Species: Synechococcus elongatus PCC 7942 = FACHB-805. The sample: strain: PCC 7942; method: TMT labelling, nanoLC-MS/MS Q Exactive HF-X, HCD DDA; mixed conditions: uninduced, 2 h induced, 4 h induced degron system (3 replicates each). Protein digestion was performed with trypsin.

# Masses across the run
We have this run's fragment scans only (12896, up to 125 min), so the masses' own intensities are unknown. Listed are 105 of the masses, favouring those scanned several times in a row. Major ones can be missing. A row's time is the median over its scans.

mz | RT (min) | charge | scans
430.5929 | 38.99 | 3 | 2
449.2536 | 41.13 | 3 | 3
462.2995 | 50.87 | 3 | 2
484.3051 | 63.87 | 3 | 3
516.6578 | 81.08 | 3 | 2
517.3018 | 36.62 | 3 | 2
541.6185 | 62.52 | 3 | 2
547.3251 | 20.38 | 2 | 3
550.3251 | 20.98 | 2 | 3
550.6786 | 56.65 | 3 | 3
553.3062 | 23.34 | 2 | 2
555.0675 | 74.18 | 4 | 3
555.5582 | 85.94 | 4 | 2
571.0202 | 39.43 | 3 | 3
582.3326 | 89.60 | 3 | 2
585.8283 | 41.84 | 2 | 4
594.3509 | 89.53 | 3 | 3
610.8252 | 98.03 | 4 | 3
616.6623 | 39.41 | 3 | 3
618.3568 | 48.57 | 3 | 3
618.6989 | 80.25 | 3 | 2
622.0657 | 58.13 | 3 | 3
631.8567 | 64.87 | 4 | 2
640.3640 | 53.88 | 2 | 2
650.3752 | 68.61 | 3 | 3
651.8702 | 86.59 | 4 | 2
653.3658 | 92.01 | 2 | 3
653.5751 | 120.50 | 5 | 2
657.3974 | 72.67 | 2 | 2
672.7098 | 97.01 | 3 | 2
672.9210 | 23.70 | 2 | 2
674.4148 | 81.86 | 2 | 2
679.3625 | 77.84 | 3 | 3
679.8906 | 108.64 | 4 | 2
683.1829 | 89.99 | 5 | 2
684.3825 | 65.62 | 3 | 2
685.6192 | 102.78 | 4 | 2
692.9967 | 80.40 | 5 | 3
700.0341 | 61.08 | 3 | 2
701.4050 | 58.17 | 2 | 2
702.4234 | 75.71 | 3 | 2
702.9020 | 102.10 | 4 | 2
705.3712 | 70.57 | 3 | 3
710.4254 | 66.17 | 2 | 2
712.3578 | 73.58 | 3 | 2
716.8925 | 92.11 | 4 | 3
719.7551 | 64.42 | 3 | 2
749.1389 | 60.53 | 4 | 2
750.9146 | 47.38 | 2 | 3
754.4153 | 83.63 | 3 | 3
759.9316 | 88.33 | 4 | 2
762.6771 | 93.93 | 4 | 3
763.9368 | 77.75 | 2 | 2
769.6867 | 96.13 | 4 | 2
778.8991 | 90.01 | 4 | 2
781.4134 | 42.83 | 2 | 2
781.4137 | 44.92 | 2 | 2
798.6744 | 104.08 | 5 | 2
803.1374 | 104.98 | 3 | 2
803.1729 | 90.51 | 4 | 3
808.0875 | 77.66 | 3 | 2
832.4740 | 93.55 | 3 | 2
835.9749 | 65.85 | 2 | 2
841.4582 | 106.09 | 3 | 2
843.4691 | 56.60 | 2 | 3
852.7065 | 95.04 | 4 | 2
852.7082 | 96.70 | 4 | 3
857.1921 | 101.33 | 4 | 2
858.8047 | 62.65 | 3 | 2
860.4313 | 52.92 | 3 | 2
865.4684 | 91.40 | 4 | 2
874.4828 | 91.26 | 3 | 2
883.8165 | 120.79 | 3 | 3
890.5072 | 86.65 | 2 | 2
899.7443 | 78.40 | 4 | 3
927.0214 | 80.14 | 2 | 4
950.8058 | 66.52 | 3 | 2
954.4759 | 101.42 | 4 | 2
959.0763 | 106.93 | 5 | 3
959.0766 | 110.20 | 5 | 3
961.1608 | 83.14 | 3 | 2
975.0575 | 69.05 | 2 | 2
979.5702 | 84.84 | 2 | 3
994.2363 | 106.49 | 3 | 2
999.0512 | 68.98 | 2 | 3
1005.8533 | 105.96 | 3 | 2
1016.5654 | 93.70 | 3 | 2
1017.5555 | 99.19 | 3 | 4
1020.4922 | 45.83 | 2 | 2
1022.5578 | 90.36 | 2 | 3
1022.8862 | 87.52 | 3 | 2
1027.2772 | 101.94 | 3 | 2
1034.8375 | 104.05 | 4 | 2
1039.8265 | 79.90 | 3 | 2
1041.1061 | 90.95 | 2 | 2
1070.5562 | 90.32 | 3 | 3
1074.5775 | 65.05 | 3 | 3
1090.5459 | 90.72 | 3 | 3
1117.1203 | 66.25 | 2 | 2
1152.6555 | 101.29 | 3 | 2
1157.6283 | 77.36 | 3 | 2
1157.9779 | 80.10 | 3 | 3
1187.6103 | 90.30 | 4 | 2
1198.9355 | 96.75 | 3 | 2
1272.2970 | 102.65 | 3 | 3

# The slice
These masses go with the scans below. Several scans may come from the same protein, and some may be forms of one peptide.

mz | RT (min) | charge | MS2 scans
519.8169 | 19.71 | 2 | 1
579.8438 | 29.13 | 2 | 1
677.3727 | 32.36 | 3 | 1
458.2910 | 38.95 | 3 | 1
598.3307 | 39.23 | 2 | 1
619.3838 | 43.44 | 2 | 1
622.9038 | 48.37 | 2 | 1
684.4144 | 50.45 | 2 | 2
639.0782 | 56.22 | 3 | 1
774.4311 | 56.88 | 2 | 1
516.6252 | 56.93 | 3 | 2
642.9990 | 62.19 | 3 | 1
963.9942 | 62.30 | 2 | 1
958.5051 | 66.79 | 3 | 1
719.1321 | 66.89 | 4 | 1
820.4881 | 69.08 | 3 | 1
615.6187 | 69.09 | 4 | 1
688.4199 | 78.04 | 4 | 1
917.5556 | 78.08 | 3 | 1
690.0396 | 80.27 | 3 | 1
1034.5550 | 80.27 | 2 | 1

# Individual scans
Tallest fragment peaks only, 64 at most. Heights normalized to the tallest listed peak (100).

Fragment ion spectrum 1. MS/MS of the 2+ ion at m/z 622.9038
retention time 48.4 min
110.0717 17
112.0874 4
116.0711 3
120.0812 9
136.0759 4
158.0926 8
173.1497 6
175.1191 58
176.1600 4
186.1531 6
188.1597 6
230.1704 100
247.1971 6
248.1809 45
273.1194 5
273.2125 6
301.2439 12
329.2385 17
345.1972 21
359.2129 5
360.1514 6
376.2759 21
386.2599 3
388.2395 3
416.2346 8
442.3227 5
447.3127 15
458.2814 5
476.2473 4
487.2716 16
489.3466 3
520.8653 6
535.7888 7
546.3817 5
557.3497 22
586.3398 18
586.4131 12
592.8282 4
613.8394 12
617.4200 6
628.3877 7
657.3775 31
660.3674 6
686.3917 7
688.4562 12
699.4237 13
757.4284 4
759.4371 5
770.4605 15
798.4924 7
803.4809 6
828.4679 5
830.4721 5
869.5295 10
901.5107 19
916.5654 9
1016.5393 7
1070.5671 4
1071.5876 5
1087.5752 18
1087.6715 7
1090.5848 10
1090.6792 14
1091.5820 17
Top hit: (+229.16)-VLDAAVAK(+229.16)
Match confidence: firm
Peak annotations: y1 = 376.2759, y2 = 447.3127, y3 = 546.3817, y4 = 617.4200, y5 = 688.4562, y6 = 803.4809, y7 = 916.5654, b1 = 329.2385, b2 = 442.3227, b3 = 557.3497, b4 = 628.3877, b5 = 699.4237, b6 = 798.4924, b7 = 869.5295, a1 = 301.2439, tag ion = 230.1704
Likely co-fragmented peptide: (+229.16)-DLVEAAPK(+229.16)PIK(+229.16)/3 at m/z 623.40, with b2 = 458.2814, y3 = 586.4131, b4 = 686.3917, b5 = 757.4284, b6 = 828.4679

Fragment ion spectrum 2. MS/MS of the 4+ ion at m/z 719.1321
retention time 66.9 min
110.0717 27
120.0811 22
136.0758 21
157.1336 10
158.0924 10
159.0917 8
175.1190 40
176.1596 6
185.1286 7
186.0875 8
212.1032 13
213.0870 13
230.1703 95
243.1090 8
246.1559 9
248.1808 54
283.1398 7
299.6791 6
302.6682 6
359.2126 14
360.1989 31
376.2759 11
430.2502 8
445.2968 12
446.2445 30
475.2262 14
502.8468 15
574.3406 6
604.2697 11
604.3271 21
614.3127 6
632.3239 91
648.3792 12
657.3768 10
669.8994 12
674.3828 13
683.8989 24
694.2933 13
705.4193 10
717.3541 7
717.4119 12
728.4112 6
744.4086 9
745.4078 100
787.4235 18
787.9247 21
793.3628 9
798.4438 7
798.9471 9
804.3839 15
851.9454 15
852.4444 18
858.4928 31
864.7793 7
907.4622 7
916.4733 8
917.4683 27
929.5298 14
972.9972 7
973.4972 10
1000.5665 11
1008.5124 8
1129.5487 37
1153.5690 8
Top hit: (+229.16)-ESWILANQESK(+229.16)PDLSLEDNAR
Match confidence: firm
Peak annotations: y1 = 175.1190, y2 = 246.1559, y3 = 360.1989, y4 = 475.2262, y5 = 604.2697, y6 = 717.3541, y7 = 804.3839, y8 = 917.4683, y10 = 1129.5487, y12(2+) = 787.4235, y13(2+) = 851.9454, y15(2+) = 972.9972, y16(2+) = 1008.5124, b1 = 359.2126, b2 = 446.2445, b3 = 632.3239, b4 = 745.4078, b5 = 858.4928, b6 = 929.5298, y1-17 = 158.0924, y14-17(2+) = 907.4622, b3-18 = 614.3127, a3 = 604.3271, a4 = 717.4119, int(LA-28) = 157.1336, int(LA) = 185.1286, int(AN) = 186.0875, int(PD) = 213.0870, int(NQ) = 243.1090, int(SK(+229.16)) = 445.2968, int(ESK(+229.16)) = 574.3406, int(SK(+229.16)PD) = 657.3768, imm. W = 159.0917, tag ion = 230.1703, y12(2+) M+1 = 787.9247, y13(2+) M+1 = 852.4444, y15(2+) M+1 = 973.4972

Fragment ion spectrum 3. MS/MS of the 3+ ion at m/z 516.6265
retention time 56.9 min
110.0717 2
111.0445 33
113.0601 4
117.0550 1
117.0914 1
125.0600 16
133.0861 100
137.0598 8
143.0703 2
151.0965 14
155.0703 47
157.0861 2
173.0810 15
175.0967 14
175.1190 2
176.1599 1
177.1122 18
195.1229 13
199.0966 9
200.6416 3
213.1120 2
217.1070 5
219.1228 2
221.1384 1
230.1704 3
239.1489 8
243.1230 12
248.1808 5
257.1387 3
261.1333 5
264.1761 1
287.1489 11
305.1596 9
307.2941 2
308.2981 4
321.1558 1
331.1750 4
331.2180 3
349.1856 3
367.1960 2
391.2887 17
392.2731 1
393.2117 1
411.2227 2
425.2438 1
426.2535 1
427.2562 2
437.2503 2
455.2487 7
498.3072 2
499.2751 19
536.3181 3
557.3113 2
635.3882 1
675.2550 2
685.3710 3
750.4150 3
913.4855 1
Top hit: (+229.16)-TPEQLDVVVYR
Match confidence: good
Peak annotations: y1 = 175.1190, y3 = 437.2503, y4 = 536.3181, y5 = 635.3882, y6 = 750.4150, b1 = 331.2180, b3 = 557.3113, b4 = 685.3710, b6 = 913.4855, y2-17 = 321.1558, y6-17(2+) = 367.1960, tag ion = 230.1704

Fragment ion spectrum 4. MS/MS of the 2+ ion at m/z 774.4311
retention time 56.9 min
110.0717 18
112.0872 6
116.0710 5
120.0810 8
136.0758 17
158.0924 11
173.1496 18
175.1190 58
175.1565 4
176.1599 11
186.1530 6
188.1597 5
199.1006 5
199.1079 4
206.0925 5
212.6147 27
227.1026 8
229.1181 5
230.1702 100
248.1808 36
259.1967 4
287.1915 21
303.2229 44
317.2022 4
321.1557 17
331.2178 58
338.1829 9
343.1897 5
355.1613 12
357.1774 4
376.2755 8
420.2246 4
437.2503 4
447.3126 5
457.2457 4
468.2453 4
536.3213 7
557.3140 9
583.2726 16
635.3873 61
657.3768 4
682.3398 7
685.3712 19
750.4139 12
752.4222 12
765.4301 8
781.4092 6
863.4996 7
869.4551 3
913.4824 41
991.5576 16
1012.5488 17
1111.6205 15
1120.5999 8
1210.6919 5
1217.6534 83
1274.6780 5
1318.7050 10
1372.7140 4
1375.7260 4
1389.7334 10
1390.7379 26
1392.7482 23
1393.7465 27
The same neutral mass as scan 3, at another charge and at about the same time. The peaks in common include scan 3's b3, b4, b6, y1, y3, y4, y5 and y6.
Top hit: (+229.16)-TPEQLDVVVYR
Match confidence: firm
Peak annotations: y1 = 175.1190, y2 = 338.1829, y3 = 437.2503, y4 = 536.3213, y5 = 635.3873, y6 = 750.4139, y7 = 863.4996, y8 = 991.5576, y9 = 1120.5999, y10 = 1217.6534, b1 = 331.2178, b3 = 557.3140, b4 = 685.3712, b6 = 913.4824, b7 = 1012.5488, b8 = 1111.6205, b9 = 1210.6919, y1-17 = 158.0924, y2-17 = 321.1557, y3-17 = 420.2246, a1 = 303.2229, a4 = 657.3768, parent-18(2+) = 765.4301, int(PE-28) = 199.1079, int(PE) = 227.1026, int(LD) = 229.1181, int(PEQ) = 355.1613, int(QLD) = 357.1774, int(PEQL) = 468.2453, int(PEQLD) = 583.2726, int(PEQLDV) = 682.3398, imm. R-17 = 112.0872, imm. Y = 136.0758, tag ion = 230.1702

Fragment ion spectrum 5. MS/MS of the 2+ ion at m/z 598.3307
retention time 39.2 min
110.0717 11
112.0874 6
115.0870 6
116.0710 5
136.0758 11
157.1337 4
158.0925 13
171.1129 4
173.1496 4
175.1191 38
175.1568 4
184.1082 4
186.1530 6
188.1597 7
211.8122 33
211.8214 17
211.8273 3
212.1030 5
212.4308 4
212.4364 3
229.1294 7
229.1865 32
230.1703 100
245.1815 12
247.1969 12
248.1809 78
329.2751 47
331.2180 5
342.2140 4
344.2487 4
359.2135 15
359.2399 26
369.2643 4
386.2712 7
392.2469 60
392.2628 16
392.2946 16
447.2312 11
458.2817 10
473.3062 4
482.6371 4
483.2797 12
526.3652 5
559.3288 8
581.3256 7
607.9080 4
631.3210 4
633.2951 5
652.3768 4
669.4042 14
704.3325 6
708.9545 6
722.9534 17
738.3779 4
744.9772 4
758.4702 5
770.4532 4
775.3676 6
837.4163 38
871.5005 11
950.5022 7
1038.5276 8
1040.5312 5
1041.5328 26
Top hit: (+229.16)-EVTYDLAR
Match confidence: firm
Peak annotations: y1 = 175.1191, y3 = 359.2399, y6 = 738.3779, b1 = 359.2135, b2 = 458.2817, b3 = 559.3288, b5 = 837.4163, b6 = 950.5022, y1-17 = 158.0925, y2-17 = 229.1294, y3-17 = 342.2140, a1 = 331.2180, imm. R-17 = 112.0874, imm. Y = 136.0758, tag ion = 230.1703

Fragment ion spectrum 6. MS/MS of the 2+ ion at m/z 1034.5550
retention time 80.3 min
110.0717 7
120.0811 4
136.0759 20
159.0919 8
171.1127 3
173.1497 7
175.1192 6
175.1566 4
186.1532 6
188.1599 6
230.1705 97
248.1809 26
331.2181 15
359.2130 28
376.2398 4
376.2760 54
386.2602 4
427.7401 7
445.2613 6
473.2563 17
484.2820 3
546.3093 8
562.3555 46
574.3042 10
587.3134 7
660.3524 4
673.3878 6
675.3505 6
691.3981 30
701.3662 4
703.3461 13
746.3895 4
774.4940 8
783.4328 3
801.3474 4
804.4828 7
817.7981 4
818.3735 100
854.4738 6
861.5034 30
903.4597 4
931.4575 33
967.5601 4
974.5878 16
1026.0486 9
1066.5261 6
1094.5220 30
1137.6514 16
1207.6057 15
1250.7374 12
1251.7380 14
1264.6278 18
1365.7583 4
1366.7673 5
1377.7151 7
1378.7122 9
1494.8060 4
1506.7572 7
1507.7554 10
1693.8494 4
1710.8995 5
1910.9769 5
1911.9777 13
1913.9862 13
Top hit: (+229.16)-ENTEDIYLGIEWK(+229.16)
Match confidence: firm
Peak annotations: y1 = 376.2760, y2 = 562.3555, y3 = 691.3981, y4 = 804.4828, y5 = 861.5034, y6 = 974.5878, y7 = 1137.6514, y8 = 1250.7374, y9 = 1365.7583, y10 = 1494.8060, b1 = 359.2130, b2 = 473.2563, b3 = 574.3042, b4 = 703.3461, b5 = 818.3735, b6 = 931.4575, b7 = 1094.5220, b8 = 1207.6057, b9 = 1264.6278, b10 = 1377.7151, b11 = 1506.7572, y3-18 = 673.3878, b5-17 = 801.3474, a1 = 331.2181, a2 = 445.2613, a3 = 546.3093, a4 = 675.3505, a6 = 903.4597, a7 = 1066.5261, parent-17(2+) = 1026.0486, int(LG) = 171.1127, imm. Y = 136.0759, imm. W = 159.0919, tag ion = 230.1705, y8 M+1 = 1251.7380, y9 M+1 = 1366.7673, b10 M+1 = 1378.7122, b11 M+1 = 1507.7554

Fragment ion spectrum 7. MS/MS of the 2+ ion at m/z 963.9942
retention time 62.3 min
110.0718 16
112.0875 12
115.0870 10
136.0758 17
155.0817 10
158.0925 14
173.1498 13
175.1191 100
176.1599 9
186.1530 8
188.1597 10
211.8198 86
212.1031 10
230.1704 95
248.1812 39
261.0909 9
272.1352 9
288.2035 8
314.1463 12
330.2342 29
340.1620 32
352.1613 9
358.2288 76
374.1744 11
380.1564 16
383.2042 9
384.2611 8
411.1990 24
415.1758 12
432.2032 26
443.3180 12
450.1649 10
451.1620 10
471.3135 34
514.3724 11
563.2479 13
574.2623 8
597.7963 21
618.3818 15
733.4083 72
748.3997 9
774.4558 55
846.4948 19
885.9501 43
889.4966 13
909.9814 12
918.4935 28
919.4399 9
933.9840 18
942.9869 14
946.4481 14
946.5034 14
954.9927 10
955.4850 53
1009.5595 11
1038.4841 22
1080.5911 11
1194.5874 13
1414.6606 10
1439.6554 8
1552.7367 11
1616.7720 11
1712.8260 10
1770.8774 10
Top hit: (+229.16)-QIFDLYAC(+57.02)VRPC(+57.02)R
Match confidence: firm
Peak annotations: y1 = 175.1191, y3 = 432.2032, y9 = 1194.5874, y9(2+) = 597.7963, b1 = 358.2288, b2 = 471.3135, b3 = 618.3818, b4 = 733.4083, b5 = 846.4948, b6 = 1009.5595, b7 = 1080.5911, b10(2+) = 748.3997, y1-17 = 158.0925, y3-17 = 415.1758, y11-17 = 1439.6554, y12-17 = 1552.7367, a1 = 330.2342, a2 = 443.3180, parent-18(2+) = 954.9927, parent-17(2+) = 955.4850, imm. R-17 = 112.0875, imm. Y = 136.0758, tag ion = 230.1704

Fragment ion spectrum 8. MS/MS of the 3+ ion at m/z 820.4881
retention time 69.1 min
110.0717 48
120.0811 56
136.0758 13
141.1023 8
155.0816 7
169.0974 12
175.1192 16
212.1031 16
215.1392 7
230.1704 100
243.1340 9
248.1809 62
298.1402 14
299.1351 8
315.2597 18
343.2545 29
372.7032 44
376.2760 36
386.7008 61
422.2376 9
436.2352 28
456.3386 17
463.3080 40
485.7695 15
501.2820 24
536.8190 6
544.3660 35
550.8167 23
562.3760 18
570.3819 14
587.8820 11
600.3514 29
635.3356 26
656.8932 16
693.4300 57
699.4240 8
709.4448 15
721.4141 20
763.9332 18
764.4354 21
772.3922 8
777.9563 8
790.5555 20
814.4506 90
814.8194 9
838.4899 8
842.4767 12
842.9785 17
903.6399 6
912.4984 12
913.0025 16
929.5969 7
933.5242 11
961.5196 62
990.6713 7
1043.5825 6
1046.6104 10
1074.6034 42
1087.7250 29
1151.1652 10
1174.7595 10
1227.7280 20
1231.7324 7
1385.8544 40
Top hit: (+229.16)-LLNEDFIPNSPSLGK(+229.16)K(+229.16)
Match confidence: firm
Peak annotations: y1 = 376.2760, y3 = 790.5555, y4 = 903.6399, y5 = 990.6713, y6 = 1087.7250, y6(2+) = 544.3660, y7 = 1174.7595, y7(2+) = 587.8820, y9 = 1385.8544, y9(2+) = 693.4300, b1 = 343.2545, b2 = 456.3386, b3 = 570.3819, b4 = 699.4240, b5 = 814.4506, b6 = 961.5196, b7 = 1074.6034, a1 = 315.2597, a6 = 933.5242, a7 = 1046.6104, parent-17(3+) = 814.8194, int(PN) = 212.1031, int(PNS) = 299.1351, imm. F = 120.0811, tag ion = 230.1704

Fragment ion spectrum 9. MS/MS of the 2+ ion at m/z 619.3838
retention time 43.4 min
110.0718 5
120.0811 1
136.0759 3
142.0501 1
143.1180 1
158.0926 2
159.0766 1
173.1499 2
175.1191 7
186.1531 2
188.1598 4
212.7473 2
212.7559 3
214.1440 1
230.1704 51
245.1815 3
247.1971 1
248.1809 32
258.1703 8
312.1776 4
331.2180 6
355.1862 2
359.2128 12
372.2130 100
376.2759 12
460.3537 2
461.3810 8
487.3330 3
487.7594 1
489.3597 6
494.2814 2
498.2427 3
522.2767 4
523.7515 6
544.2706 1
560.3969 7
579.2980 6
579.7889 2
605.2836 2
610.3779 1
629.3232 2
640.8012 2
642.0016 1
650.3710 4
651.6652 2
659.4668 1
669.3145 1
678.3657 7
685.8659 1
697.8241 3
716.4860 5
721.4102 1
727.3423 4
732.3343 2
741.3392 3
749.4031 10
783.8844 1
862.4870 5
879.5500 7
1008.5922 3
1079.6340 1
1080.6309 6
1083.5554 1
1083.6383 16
Top hit: (+229.16)-EYGVAIK(+229.16)
Match confidence: firm
Peak annotations: y1 = 376.2759, y2 = 489.3597, y3 = 560.3969, y4 = 659.4668, y5 = 716.4860, y6 = 879.5500, b1 = 359.2128, b2 = 522.2767, b3 = 579.2980, b4 = 678.3657, b5 = 749.4031, b6 = 862.4870, a1 = 331.2180, a2 = 494.2814, a4 = 650.3710, a5 = 721.4102, parent-18(2+) = 610.3779, imm. Y = 136.0759, tag ion = 230.1704

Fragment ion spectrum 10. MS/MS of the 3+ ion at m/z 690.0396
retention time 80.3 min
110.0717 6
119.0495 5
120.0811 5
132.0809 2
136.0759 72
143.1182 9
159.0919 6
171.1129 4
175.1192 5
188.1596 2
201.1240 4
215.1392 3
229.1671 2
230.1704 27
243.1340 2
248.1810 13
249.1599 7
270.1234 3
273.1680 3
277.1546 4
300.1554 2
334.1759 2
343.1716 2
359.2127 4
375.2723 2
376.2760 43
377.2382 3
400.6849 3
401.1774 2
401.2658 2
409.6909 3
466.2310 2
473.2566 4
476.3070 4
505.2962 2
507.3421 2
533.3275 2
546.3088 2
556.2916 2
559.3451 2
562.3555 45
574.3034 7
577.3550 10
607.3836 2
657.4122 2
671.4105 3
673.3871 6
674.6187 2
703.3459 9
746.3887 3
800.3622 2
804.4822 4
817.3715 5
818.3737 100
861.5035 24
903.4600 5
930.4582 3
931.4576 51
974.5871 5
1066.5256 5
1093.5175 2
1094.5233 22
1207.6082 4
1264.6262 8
Same neutral mass as scan 6, in a different charge state and at about the same time. Shared peaks include scan 6's b7, b8, b9, y1, y2, y4, y5 and y6.
Top hit: (+229.16)-ENTEDIYLGIEWK(+229.16)
Match confidence: firm
Peak annotations: y1 = 376.2760, y2 = 562.3555, y4 = 804.4822, y5 = 861.5035, y6 = 974.5871, b1 = 359.2127, b2 = 473.2566, b3 = 574.3034, b4 = 703.3459, b5 = 818.3737, b6 = 931.4576, b7 = 1094.5233, b8 = 1207.6082, b9 = 1264.6262, y2-17(2+) = 273.1680, y3-18 = 673.3871, b3-18 = 556.2916, b5-18 = 800.3622, a3 = 546.3088, a6 = 903.4600, a7 = 1066.5256, int(LG-28) = 143.1182, int(LG) = 171.1129, int(IE-28) = 215.1392, int(IE) = 243.1340, int(IY-28) = 249.1599, int(IY) = 277.1546, int(GIE) = 300.1554, int(YLG) = 334.1759, imm. Y = 136.0759, imm. W = 159.0919, tag ion = 230.1704

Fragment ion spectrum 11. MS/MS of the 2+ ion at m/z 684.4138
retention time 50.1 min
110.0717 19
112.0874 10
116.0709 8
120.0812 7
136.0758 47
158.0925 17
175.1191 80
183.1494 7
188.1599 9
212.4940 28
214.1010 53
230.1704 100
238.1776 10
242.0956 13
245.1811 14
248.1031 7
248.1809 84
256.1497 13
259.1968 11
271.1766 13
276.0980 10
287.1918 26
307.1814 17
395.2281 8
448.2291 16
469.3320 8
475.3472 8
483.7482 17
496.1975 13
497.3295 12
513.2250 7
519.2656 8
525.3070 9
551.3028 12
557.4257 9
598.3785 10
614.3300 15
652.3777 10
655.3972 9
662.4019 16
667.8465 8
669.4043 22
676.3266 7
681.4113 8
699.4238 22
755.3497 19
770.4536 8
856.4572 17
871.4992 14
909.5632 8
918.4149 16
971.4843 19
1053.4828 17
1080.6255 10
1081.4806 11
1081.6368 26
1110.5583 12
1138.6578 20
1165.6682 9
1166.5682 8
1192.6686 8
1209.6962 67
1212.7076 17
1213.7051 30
Top hit: (+229.16)-GPLTTPIGGGIR
Match confidence: firm
Peak annotations: y1 = 175.1191, y7 = 669.4043, y8 = 770.4536, y9 = 871.4992, y11 = 1081.6368, b1 = 287.1918, b3 = 497.3295, b4 = 598.3785, b5 = 699.4238, b7 = 909.5632, b10 = 1080.6255, y1-17 = 158.0925, y2-17 = 271.1766, y7-17 = 652.3777, b5-18 = 681.4113, a1 = 259.1968, a3 = 469.3320, imm. R-17 = 112.0874, tag ion = 230.1704

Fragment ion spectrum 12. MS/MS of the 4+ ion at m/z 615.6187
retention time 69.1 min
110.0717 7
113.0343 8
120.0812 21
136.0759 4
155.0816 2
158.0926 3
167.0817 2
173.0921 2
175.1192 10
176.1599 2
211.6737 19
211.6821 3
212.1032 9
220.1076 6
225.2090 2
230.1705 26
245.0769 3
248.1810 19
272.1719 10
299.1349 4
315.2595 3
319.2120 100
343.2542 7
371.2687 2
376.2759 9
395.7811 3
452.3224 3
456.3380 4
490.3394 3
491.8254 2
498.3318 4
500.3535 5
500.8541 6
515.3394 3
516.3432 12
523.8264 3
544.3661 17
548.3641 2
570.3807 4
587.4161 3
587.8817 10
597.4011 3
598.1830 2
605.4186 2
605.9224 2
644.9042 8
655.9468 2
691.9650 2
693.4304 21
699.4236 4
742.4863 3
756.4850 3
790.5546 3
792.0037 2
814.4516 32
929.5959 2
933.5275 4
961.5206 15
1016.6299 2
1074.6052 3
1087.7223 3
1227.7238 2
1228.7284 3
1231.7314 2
Same neutral mass as scan 8, at another charge and at about the same time. Shared peaks include scan 8's b6, b7, y1, y3, y6, y6(2+), y7(2+) and y9(2+).
Top hit: (+229.16)-LLNEDFIPNSPSLGK(+229.16)K(+229.16)
Match confidence: firm
Peak annotations: y1 = 376.2759, y3 = 790.5546, y3(2+) = 395.7811, y4(2+) = 452.3224, y6 = 1087.7223, y6(2+) = 544.3661, y7(2+) = 587.8817, y8(2+) = 644.9042, y9(2+) = 693.4304, b1 = 343.2542, b2 = 456.3380, b3 = 570.3807, b4 = 699.4236, b5 = 814.4516, b6 = 961.5206, b7 = 1074.6052, a1 = 315.2595, a6 = 933.5275, int(PNS) = 299.1349, imm. F = 120.0812, tag ion = 230.1705

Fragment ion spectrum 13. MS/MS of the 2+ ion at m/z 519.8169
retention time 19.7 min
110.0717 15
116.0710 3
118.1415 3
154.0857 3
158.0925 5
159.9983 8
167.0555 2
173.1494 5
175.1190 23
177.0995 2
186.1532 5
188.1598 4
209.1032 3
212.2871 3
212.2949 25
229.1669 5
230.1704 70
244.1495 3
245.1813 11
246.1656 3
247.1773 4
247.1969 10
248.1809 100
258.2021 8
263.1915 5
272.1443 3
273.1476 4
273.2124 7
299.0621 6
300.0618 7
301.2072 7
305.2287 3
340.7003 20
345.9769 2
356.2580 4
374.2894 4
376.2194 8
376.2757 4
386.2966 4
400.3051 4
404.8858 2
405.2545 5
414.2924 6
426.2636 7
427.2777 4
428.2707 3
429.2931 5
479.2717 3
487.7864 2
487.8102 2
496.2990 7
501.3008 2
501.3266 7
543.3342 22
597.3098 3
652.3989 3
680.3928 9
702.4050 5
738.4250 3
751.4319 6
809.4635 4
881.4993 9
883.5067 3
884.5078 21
Top hit: (+229.16)-AIEHALR
Match confidence: firm
Peak annotations: y1 = 175.1190, y4 = 496.2990, y6 = 738.4250, b1 = 301.2072, b2 = 414.2924, b3 = 543.3342, b4 = 680.3928, b4(2+) = 340.7003, b5 = 751.4319, b5(2+) = 376.2194, y1-17 = 158.0925, y4-17 = 479.2717, a1 = 273.2124, a2 = 386.2966, a4 = 652.3989, imm. H = 110.0717, tag ion = 230.1704

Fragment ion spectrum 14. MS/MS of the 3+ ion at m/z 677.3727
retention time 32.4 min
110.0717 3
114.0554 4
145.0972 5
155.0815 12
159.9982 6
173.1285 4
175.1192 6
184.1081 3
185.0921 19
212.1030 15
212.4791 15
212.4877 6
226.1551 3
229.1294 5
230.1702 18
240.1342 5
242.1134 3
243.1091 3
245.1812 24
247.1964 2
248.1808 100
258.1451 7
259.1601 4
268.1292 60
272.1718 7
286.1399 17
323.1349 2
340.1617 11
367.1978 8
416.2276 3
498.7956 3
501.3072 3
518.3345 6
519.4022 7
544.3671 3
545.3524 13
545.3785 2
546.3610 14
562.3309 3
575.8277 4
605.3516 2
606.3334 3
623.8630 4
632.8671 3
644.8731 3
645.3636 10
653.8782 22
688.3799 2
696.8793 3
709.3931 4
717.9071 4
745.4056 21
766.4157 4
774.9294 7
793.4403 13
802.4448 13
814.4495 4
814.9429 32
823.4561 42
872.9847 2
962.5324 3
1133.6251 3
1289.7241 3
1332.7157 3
Top hit: (+42.01)-AATVPNQPAAAPARPFRPR
Match confidence: firm
Peak annotations: y1 = 175.1192, y2 = 272.1718, y8(2+) = 498.7956, y11(2+) = 605.3516, y12(2+) = 653.8782, y13(2+) = 717.9071, y14(2+) = 774.9294, y15(2+) = 823.4561, y16(2+) = 872.9847, b1 = 114.0554, b2 = 185.0921, b3 = 286.1399, y12-17 = 1289.7241, y12-17(2+) = 645.3636, y13-17(2+) = 709.3931, y14-17(2+) = 766.4157, y15-17(2+) = 814.9429, b3-18 = 268.1292, b4-18 = 367.1978, a3 = 258.1451, int(PN-28) = 184.1081, int(PN) = 212.1030, int(PAA) = 240.1342, int(NQ) = 243.1091, int(PNQ) = 340.1617

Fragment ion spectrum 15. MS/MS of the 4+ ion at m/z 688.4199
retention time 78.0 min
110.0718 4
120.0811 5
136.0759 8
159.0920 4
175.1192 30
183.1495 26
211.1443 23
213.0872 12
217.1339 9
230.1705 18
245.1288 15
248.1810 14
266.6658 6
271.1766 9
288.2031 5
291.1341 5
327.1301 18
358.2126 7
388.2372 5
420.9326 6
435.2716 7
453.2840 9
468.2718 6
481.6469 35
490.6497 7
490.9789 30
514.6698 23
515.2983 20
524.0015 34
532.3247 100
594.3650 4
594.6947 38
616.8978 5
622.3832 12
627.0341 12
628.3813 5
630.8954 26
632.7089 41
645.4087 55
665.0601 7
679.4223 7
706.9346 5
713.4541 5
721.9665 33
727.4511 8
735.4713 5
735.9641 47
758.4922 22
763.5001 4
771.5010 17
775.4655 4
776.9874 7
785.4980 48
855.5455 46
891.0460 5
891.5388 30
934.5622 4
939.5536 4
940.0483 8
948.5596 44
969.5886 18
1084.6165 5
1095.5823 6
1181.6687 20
Top hit: (+229.16)-IRFEAGK(+229.16)PIVPDNPIIPFIR
Match confidence: firm
Peak annotations: y1 = 175.1192, y2 = 288.2031, y3 = 435.2716, y4 = 532.3247, y4(2+) = 266.6658, y5 = 645.4087, y6 = 758.4922, y7 = 855.5455, y8 = 969.5886, y9 = 1084.6165, y10 = 1181.6687, b4 = 775.4655, b4(2+) = 388.2372, b7(2+) = 630.8954, b7(3+) = 420.9326, b8(2+) = 679.4223, b8(3+) = 453.2840, b9(2+) = 735.9641, b9(3+) = 490.9789, b10(2+) = 785.4980, b10(3+) = 524.0015, b12(2+) = 891.5388, b12(3+) = 594.6947, b13(2+) = 948.5596, b13(3+) = 632.7089, b14(3+) = 665.0601, y2-17 = 271.1766, y4-17 = 515.2983, y5-17 = 628.3813, b7-17(2+) = 622.3832, b9-17(2+) = 727.4511, b10-17(2+) = 776.9874, b13-18(2+) = 939.5536, b13-17(2+) = 940.0483, int(PI-28) = 183.1495, int(PI) = 211.1443, int(PD) = 213.0872, int(PF-28) = 217.1339, int(PF) = 245.1288, int(PDN) = 327.1301, int(IPF) = 358.2126, imm. F = 120.0811, tag ion = 230.1705

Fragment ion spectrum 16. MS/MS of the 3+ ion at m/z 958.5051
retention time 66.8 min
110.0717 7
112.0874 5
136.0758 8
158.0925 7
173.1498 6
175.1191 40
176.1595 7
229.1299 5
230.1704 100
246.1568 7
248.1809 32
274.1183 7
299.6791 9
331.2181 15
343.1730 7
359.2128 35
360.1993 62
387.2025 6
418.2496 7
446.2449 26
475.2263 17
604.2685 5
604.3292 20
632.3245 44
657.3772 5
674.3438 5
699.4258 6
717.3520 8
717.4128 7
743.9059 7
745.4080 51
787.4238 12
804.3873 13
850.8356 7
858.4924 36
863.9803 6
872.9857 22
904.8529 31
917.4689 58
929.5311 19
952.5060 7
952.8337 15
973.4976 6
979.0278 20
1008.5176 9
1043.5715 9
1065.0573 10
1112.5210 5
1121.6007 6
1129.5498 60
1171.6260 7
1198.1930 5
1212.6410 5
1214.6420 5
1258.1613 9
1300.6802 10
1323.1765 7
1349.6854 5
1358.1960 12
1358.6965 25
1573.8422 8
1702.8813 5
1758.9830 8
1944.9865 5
The same neutral mass as scan 2, at another charge and at about the same time. Shared peaks include that scan's y4, y5, y6, y7, y8, y10, y12(2+) and y16(2+).
Top hit: (+229.16)-ESWILANQESK(+229.16)PDLSLEDNAR
Match confidence: firm
Peak annotations: y1 = 175.1191, y2 = 246.1568, y3 = 360.1993, y4 = 475.2263, y5 = 604.2685, y6 = 717.3520, y7 = 804.3873, y8 = 917.4689, y10 = 1129.5498, y11(2+) = 743.9059, y12 = 1573.8422, y12(2+) = 787.4238, y13 = 1702.8813, y15 = 1944.9865, y16(2+) = 1008.5176, y17(2+) = 1065.0573, y18(2+) = 1121.6007, y19(2+) = 1214.6420, y20(2+) = 1258.1613, b1 = 359.2128, b2 = 446.2449, b3 = 632.3245, b4 = 745.4080, b5 = 858.4924, b6 = 929.5311, b7 = 1043.5715, b8 = 1171.6260, b9 = 1300.6802, b11(2+) = 872.9857, b13(2+) = 979.0278, y1-17 = 158.0925, y2-17 = 229.1299, y3-17 = 343.1730, y10-17 = 1112.5210, b11-18(2+) = 863.9803, a1 = 331.2181, a2 = 418.2496, a3 = 604.3292, a4 = 717.4128, parent-18(3+) = 952.5060, parent-17(3+) = 952.8337, int(SW) = 274.1183, int(SWI) = 387.2025, int(SK(+229.16)PD) = 657.3772, imm. R-17 = 112.0874, tag ion = 230.1704

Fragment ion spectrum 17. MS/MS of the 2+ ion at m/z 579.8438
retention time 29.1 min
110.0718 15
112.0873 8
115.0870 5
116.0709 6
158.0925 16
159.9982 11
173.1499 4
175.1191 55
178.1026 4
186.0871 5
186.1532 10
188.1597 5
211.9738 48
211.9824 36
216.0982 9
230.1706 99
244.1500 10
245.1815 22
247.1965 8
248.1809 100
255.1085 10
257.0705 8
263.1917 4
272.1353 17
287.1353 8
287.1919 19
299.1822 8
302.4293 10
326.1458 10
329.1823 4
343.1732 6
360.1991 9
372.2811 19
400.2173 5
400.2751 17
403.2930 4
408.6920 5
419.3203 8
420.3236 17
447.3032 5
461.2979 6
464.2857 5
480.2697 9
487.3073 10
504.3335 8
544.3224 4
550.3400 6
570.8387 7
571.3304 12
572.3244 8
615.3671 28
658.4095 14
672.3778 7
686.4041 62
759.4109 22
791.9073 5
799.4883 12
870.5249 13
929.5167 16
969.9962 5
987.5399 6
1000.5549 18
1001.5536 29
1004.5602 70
Top hit: (+229.16)-GISQAIANR
Match confidence: firm
Peak annotations: y1 = 175.1191, y3 = 360.1991, y5 = 544.3224, y6 = 672.3778, y7 = 759.4109, b1 = 287.1919, b2 = 400.2751, b3 = 487.3073, b4 = 615.3671, b5 = 686.4041, b6 = 799.4883, b7 = 870.5249, y1-17 = 158.0925, y2-17 = 272.1353, y3-17 = 343.1732, a2 = 372.2811, a5 = 658.4095, parent-18(2+) = 570.8387, parent-17(2+) = 571.3304, int(SQA) = 287.1353, int(ISQ) = 329.1823, int(ISQA) = 400.2173, imm. R-17 = 112.0873, tag ion = 230.1706

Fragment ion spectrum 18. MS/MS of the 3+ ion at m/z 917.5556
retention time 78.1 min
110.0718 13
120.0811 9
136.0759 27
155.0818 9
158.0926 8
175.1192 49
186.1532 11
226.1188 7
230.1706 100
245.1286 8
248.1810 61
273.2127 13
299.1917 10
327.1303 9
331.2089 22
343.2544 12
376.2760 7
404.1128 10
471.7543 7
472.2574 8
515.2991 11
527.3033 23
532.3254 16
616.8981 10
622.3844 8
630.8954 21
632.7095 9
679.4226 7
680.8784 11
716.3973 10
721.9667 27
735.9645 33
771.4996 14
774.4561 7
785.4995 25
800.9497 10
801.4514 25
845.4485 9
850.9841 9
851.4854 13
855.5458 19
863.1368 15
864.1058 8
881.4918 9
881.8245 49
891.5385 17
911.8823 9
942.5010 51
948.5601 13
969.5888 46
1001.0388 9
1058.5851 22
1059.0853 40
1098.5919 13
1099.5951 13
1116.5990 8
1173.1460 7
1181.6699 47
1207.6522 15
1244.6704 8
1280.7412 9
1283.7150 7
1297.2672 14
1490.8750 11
The same neutral mass as scan 15, in a different charge state and at about the same time. Recurring here: scan 15's b10(2+), b12(2+), b13(2+), y1, y4, y7, y8 and y10.
Top hit: (+229.16)-IRFEAGK(+229.16)PIVPDNPIIPFIR
Match confidence: good
Peak annotations: y1 = 175.1192, y4 = 532.3254, y7 = 855.5458, y8 = 969.5888, y10 = 1181.6699, y11 = 1280.7412, y13 = 1490.8750, b1 = 343.2544, b7(2+) = 630.8954, b8(2+) = 679.4226, b9(2+) = 735.9645, b10(2+) = 785.4995, b12(2+) = 891.5385, b13(2+) = 948.5601, y1-17 = 158.0926, y4-17 = 515.2991, b7-17(2+) = 622.3844, parent-17(3+) = 911.8823, int(PDN) = 327.1303, imm. F = 120.0811, tag ion = 230.1706

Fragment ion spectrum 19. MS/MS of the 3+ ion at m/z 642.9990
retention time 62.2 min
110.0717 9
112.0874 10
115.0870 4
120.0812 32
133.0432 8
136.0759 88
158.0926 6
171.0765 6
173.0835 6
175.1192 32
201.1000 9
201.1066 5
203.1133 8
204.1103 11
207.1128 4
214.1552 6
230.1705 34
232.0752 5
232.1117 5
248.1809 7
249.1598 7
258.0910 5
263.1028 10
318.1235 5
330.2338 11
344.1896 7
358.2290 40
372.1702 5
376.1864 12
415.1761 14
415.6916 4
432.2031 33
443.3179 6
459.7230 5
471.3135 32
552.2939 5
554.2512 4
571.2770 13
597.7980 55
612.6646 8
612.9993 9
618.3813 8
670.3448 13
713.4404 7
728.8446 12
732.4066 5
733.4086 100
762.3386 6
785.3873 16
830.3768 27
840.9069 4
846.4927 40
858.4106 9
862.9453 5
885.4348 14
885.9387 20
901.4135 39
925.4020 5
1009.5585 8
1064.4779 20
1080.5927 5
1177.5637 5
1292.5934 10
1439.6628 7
The same neutral mass as scan 7, at another charge and at about the same time. Shared peaks include scan 7's b3, b4, b5, b6, b7, y1, y3 and y9(2+).
Top hit: (+229.16)-QIFDLYAC(+57.02)VRPC(+57.02)R
Match confidence: firm
Peak annotations: y1 = 175.1192, y3 = 432.2031, y5(2+) = 344.1896, y7(2+) = 459.7230, y9(2+) = 597.7980, y11(2+) = 728.8446, y12(2+) = 785.3873, b1 = 358.2290, b2 = 471.3135, b3 = 618.3813, b4 = 733.4086, b5 = 846.4927, b6 = 1009.5585, b7 = 1080.5927, y1-17 = 158.0926, y2-17 = 318.1235, y3-17 = 415.1761, y4-17 = 571.2770, y5-17 = 670.3448, y6-17 = 830.3768, y6-17(2+) = 415.6916, y7-17 = 901.4135, y8-17 = 1064.4779, y9-17 = 1177.5637, y10-17 = 1292.5934, y11-17 = 1439.6628, a1 = 330.2338, a2 = 443.3179, int(AC(+57.02)) = 232.0752, int(PC(+57.02)) = 258.0910, int(FD) = 263.1028, int(IFD) = 376.1864, imm. R-17 = 112.0874, imm. F = 120.0812, imm. C(cam) = 133.0432, imm. Y = 136.0759, tag ion = 230.1705

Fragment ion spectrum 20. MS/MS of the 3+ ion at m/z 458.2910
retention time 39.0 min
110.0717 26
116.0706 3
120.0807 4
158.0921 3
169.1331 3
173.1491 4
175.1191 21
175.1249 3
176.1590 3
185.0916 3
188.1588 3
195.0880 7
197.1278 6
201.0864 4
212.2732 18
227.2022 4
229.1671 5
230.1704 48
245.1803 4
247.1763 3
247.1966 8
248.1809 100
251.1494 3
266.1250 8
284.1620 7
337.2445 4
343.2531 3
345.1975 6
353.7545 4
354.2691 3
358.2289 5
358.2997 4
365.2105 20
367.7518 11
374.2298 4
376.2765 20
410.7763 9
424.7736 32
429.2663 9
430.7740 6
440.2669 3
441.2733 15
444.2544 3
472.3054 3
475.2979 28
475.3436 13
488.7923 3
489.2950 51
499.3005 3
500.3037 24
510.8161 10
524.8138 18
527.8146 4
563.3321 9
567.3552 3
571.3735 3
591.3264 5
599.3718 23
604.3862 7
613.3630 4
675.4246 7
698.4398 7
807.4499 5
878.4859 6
Top hit: (+229.16)-QAAVVAEVK(+229.16)
Match confidence: firm
Peak annotations: y1 = 376.2765, y2 = 475.3436, y3 = 604.3862, y4 = 675.4246, b1 = 358.2289, b2 = 429.2663, b3 = 500.3037, b4 = 599.3718, b5 = 698.4398, a3 = 472.3054, a4 = 571.3735, tag ion = 230.1704

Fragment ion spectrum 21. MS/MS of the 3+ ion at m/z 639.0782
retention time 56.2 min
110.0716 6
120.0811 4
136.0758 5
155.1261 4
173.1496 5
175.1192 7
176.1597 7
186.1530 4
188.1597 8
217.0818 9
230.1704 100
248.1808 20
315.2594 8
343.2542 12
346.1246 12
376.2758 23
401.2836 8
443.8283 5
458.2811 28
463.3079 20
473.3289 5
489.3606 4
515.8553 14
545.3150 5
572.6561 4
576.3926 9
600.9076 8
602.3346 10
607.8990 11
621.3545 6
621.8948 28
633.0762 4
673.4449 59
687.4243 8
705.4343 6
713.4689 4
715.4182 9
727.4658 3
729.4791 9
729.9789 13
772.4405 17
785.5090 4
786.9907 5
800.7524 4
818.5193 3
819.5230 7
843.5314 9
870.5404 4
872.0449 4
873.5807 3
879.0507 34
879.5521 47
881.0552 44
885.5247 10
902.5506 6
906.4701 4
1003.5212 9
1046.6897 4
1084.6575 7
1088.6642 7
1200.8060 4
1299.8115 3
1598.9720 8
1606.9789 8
Top hit: (+229.16)-LDSGIGIK(+229.16)PISK(+229.16)
Match confidence: firm
Peak annotations: y1 = 376.2758, y2 = 463.3079, y3 = 576.3926, y4 = 673.4449, y5(2+) = 515.8553, y7 = 1200.8060, y7(2+) = 600.9076, y10(2+) = 729.4791, y11(2+) = 786.9907, b1 = 343.2542, b2 = 458.2811, b3 = 545.3150, b4 = 602.3346, b5 = 715.4182, b6 = 772.4405, b7 = 885.5247, b8(2+) = 621.8948, a1 = 315.2594, a5 = 687.4243, parent-18(3+) = 633.0762, tag ion = 230.1704, y10(2+) M+1 = 729.9789

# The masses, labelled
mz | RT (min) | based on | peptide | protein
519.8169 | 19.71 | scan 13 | (+229.16)-AIEHALR | Isocitrate dehydrogenase [NADP] (Q31MH0)
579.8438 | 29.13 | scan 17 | (+229.16)-GISQAIANR | Isocitrate dehydrogenase [NADP] (Q31MH0)
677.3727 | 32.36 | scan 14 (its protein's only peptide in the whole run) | (+42.01)-AATVPNQPAAAPARPFRPR | Phosphate transport system permease protein PstA (Q31KE7) (rests on one peptide)
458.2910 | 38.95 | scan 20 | (+229.16)-QAAVVAEVK(+229.16) | Isocitrate dehydrogenase [NADP] (Q31MH0)
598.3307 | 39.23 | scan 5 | (+229.16)-EVTYDLAR | Isocitrate dehydrogenase [NADP] (Q31MH0)
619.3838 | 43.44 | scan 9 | (+229.16)-EYGVAIK(+229.16) | Isocitrate dehydrogenase [NADP] (Q31MH0)
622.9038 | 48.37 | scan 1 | (+229.16)-VLDAAVAK(+229.16) | Isocitrate dehydrogenase [NADP] (Q31MH0)
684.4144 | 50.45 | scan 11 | (+229.16)-GPLTTPIGGGIR | Isocitrate dehydrogenase [NADP] (Q31MH0)
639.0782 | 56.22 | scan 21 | (+229.16)-LDSGIGIK(+229.16)PISK(+229.16) | Isocitrate dehydrogenase [NADP] (Q31MH0)
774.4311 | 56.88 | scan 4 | (+229.16)-TPEQLDVVVYR | Isocitrate dehydrogenase [NADP] (Q31MH0)
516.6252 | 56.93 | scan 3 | (+229.16)-TPEQLDVVVYR | Isocitrate dehydrogenase [NADP] (Q31MH0)
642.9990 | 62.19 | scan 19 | (+229.16)-QIFDLYAC(+57.02)VRPC(+57.02)R | Isocitrate dehydrogenase [NADP] (Q31MH0)
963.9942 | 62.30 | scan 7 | (+229.16)-QIFDLYAC(+57.02)VRPC(+57.02)R | Isocitrate dehydrogenase [NADP] (Q31MH0)
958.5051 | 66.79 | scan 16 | (+229.16)-ESWILANQESK(+229.16)PDLSLEDNAR | Isocitrate dehydrogenase [NADP] (Q31MH0)
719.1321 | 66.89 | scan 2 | (+229.16)-ESWILANQESK(+229.16)PDLSLEDNAR | Isocitrate dehydrogenase [NADP] (Q31MH0)
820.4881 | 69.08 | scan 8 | (+229.16)-LLNEDFIPNSPSLGK(+229.16)K(+229.16) | Isocitrate dehydrogenase [NADP] (Q31MH0)
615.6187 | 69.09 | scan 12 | (+229.16)-LLNEDFIPNSPSLGK(+229.16)K(+229.16) | Isocitrate dehydrogenase [NADP] (Q31MH0)
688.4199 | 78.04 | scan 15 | (+229.16)-IRFEAGK(+229.16)PIVPDNPIIPFIR | Isocitrate dehydrogenase [NADP] (Q31MH0)
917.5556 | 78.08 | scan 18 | (+229.16)-IRFEAGK(+229.16)PIVPDNPIIPFIR | Isocitrate dehydrogenase [NADP] (Q31MH0)
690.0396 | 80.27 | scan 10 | (+229.16)-ENTEDIYLGIEWK(+229.16) | Isocitrate dehydrogenase [NADP] (Q31MH0)
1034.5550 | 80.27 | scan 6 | (+229.16)-ENTEDIYLGIEWK(+229.16) | Isocitrate dehydrogenase [NADP] (Q31MH0)

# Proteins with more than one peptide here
- Scans 1, 2, 3, 4, 5, 6, 7, 8, 9, 10, 11, 12, 13, 15, 16, 17, 18, 19, 20 and 21: 14 peptides of Isocitrate dehydrogenase [NADP] (Synpcc7942_1719, Q31MH0). These scans cover residues 14-33, 48-55, 94-112, 120-132, 143-166, 178-193, 197-208, 218-224, 269-289, 303-311 and 434-450 of its 475 residues.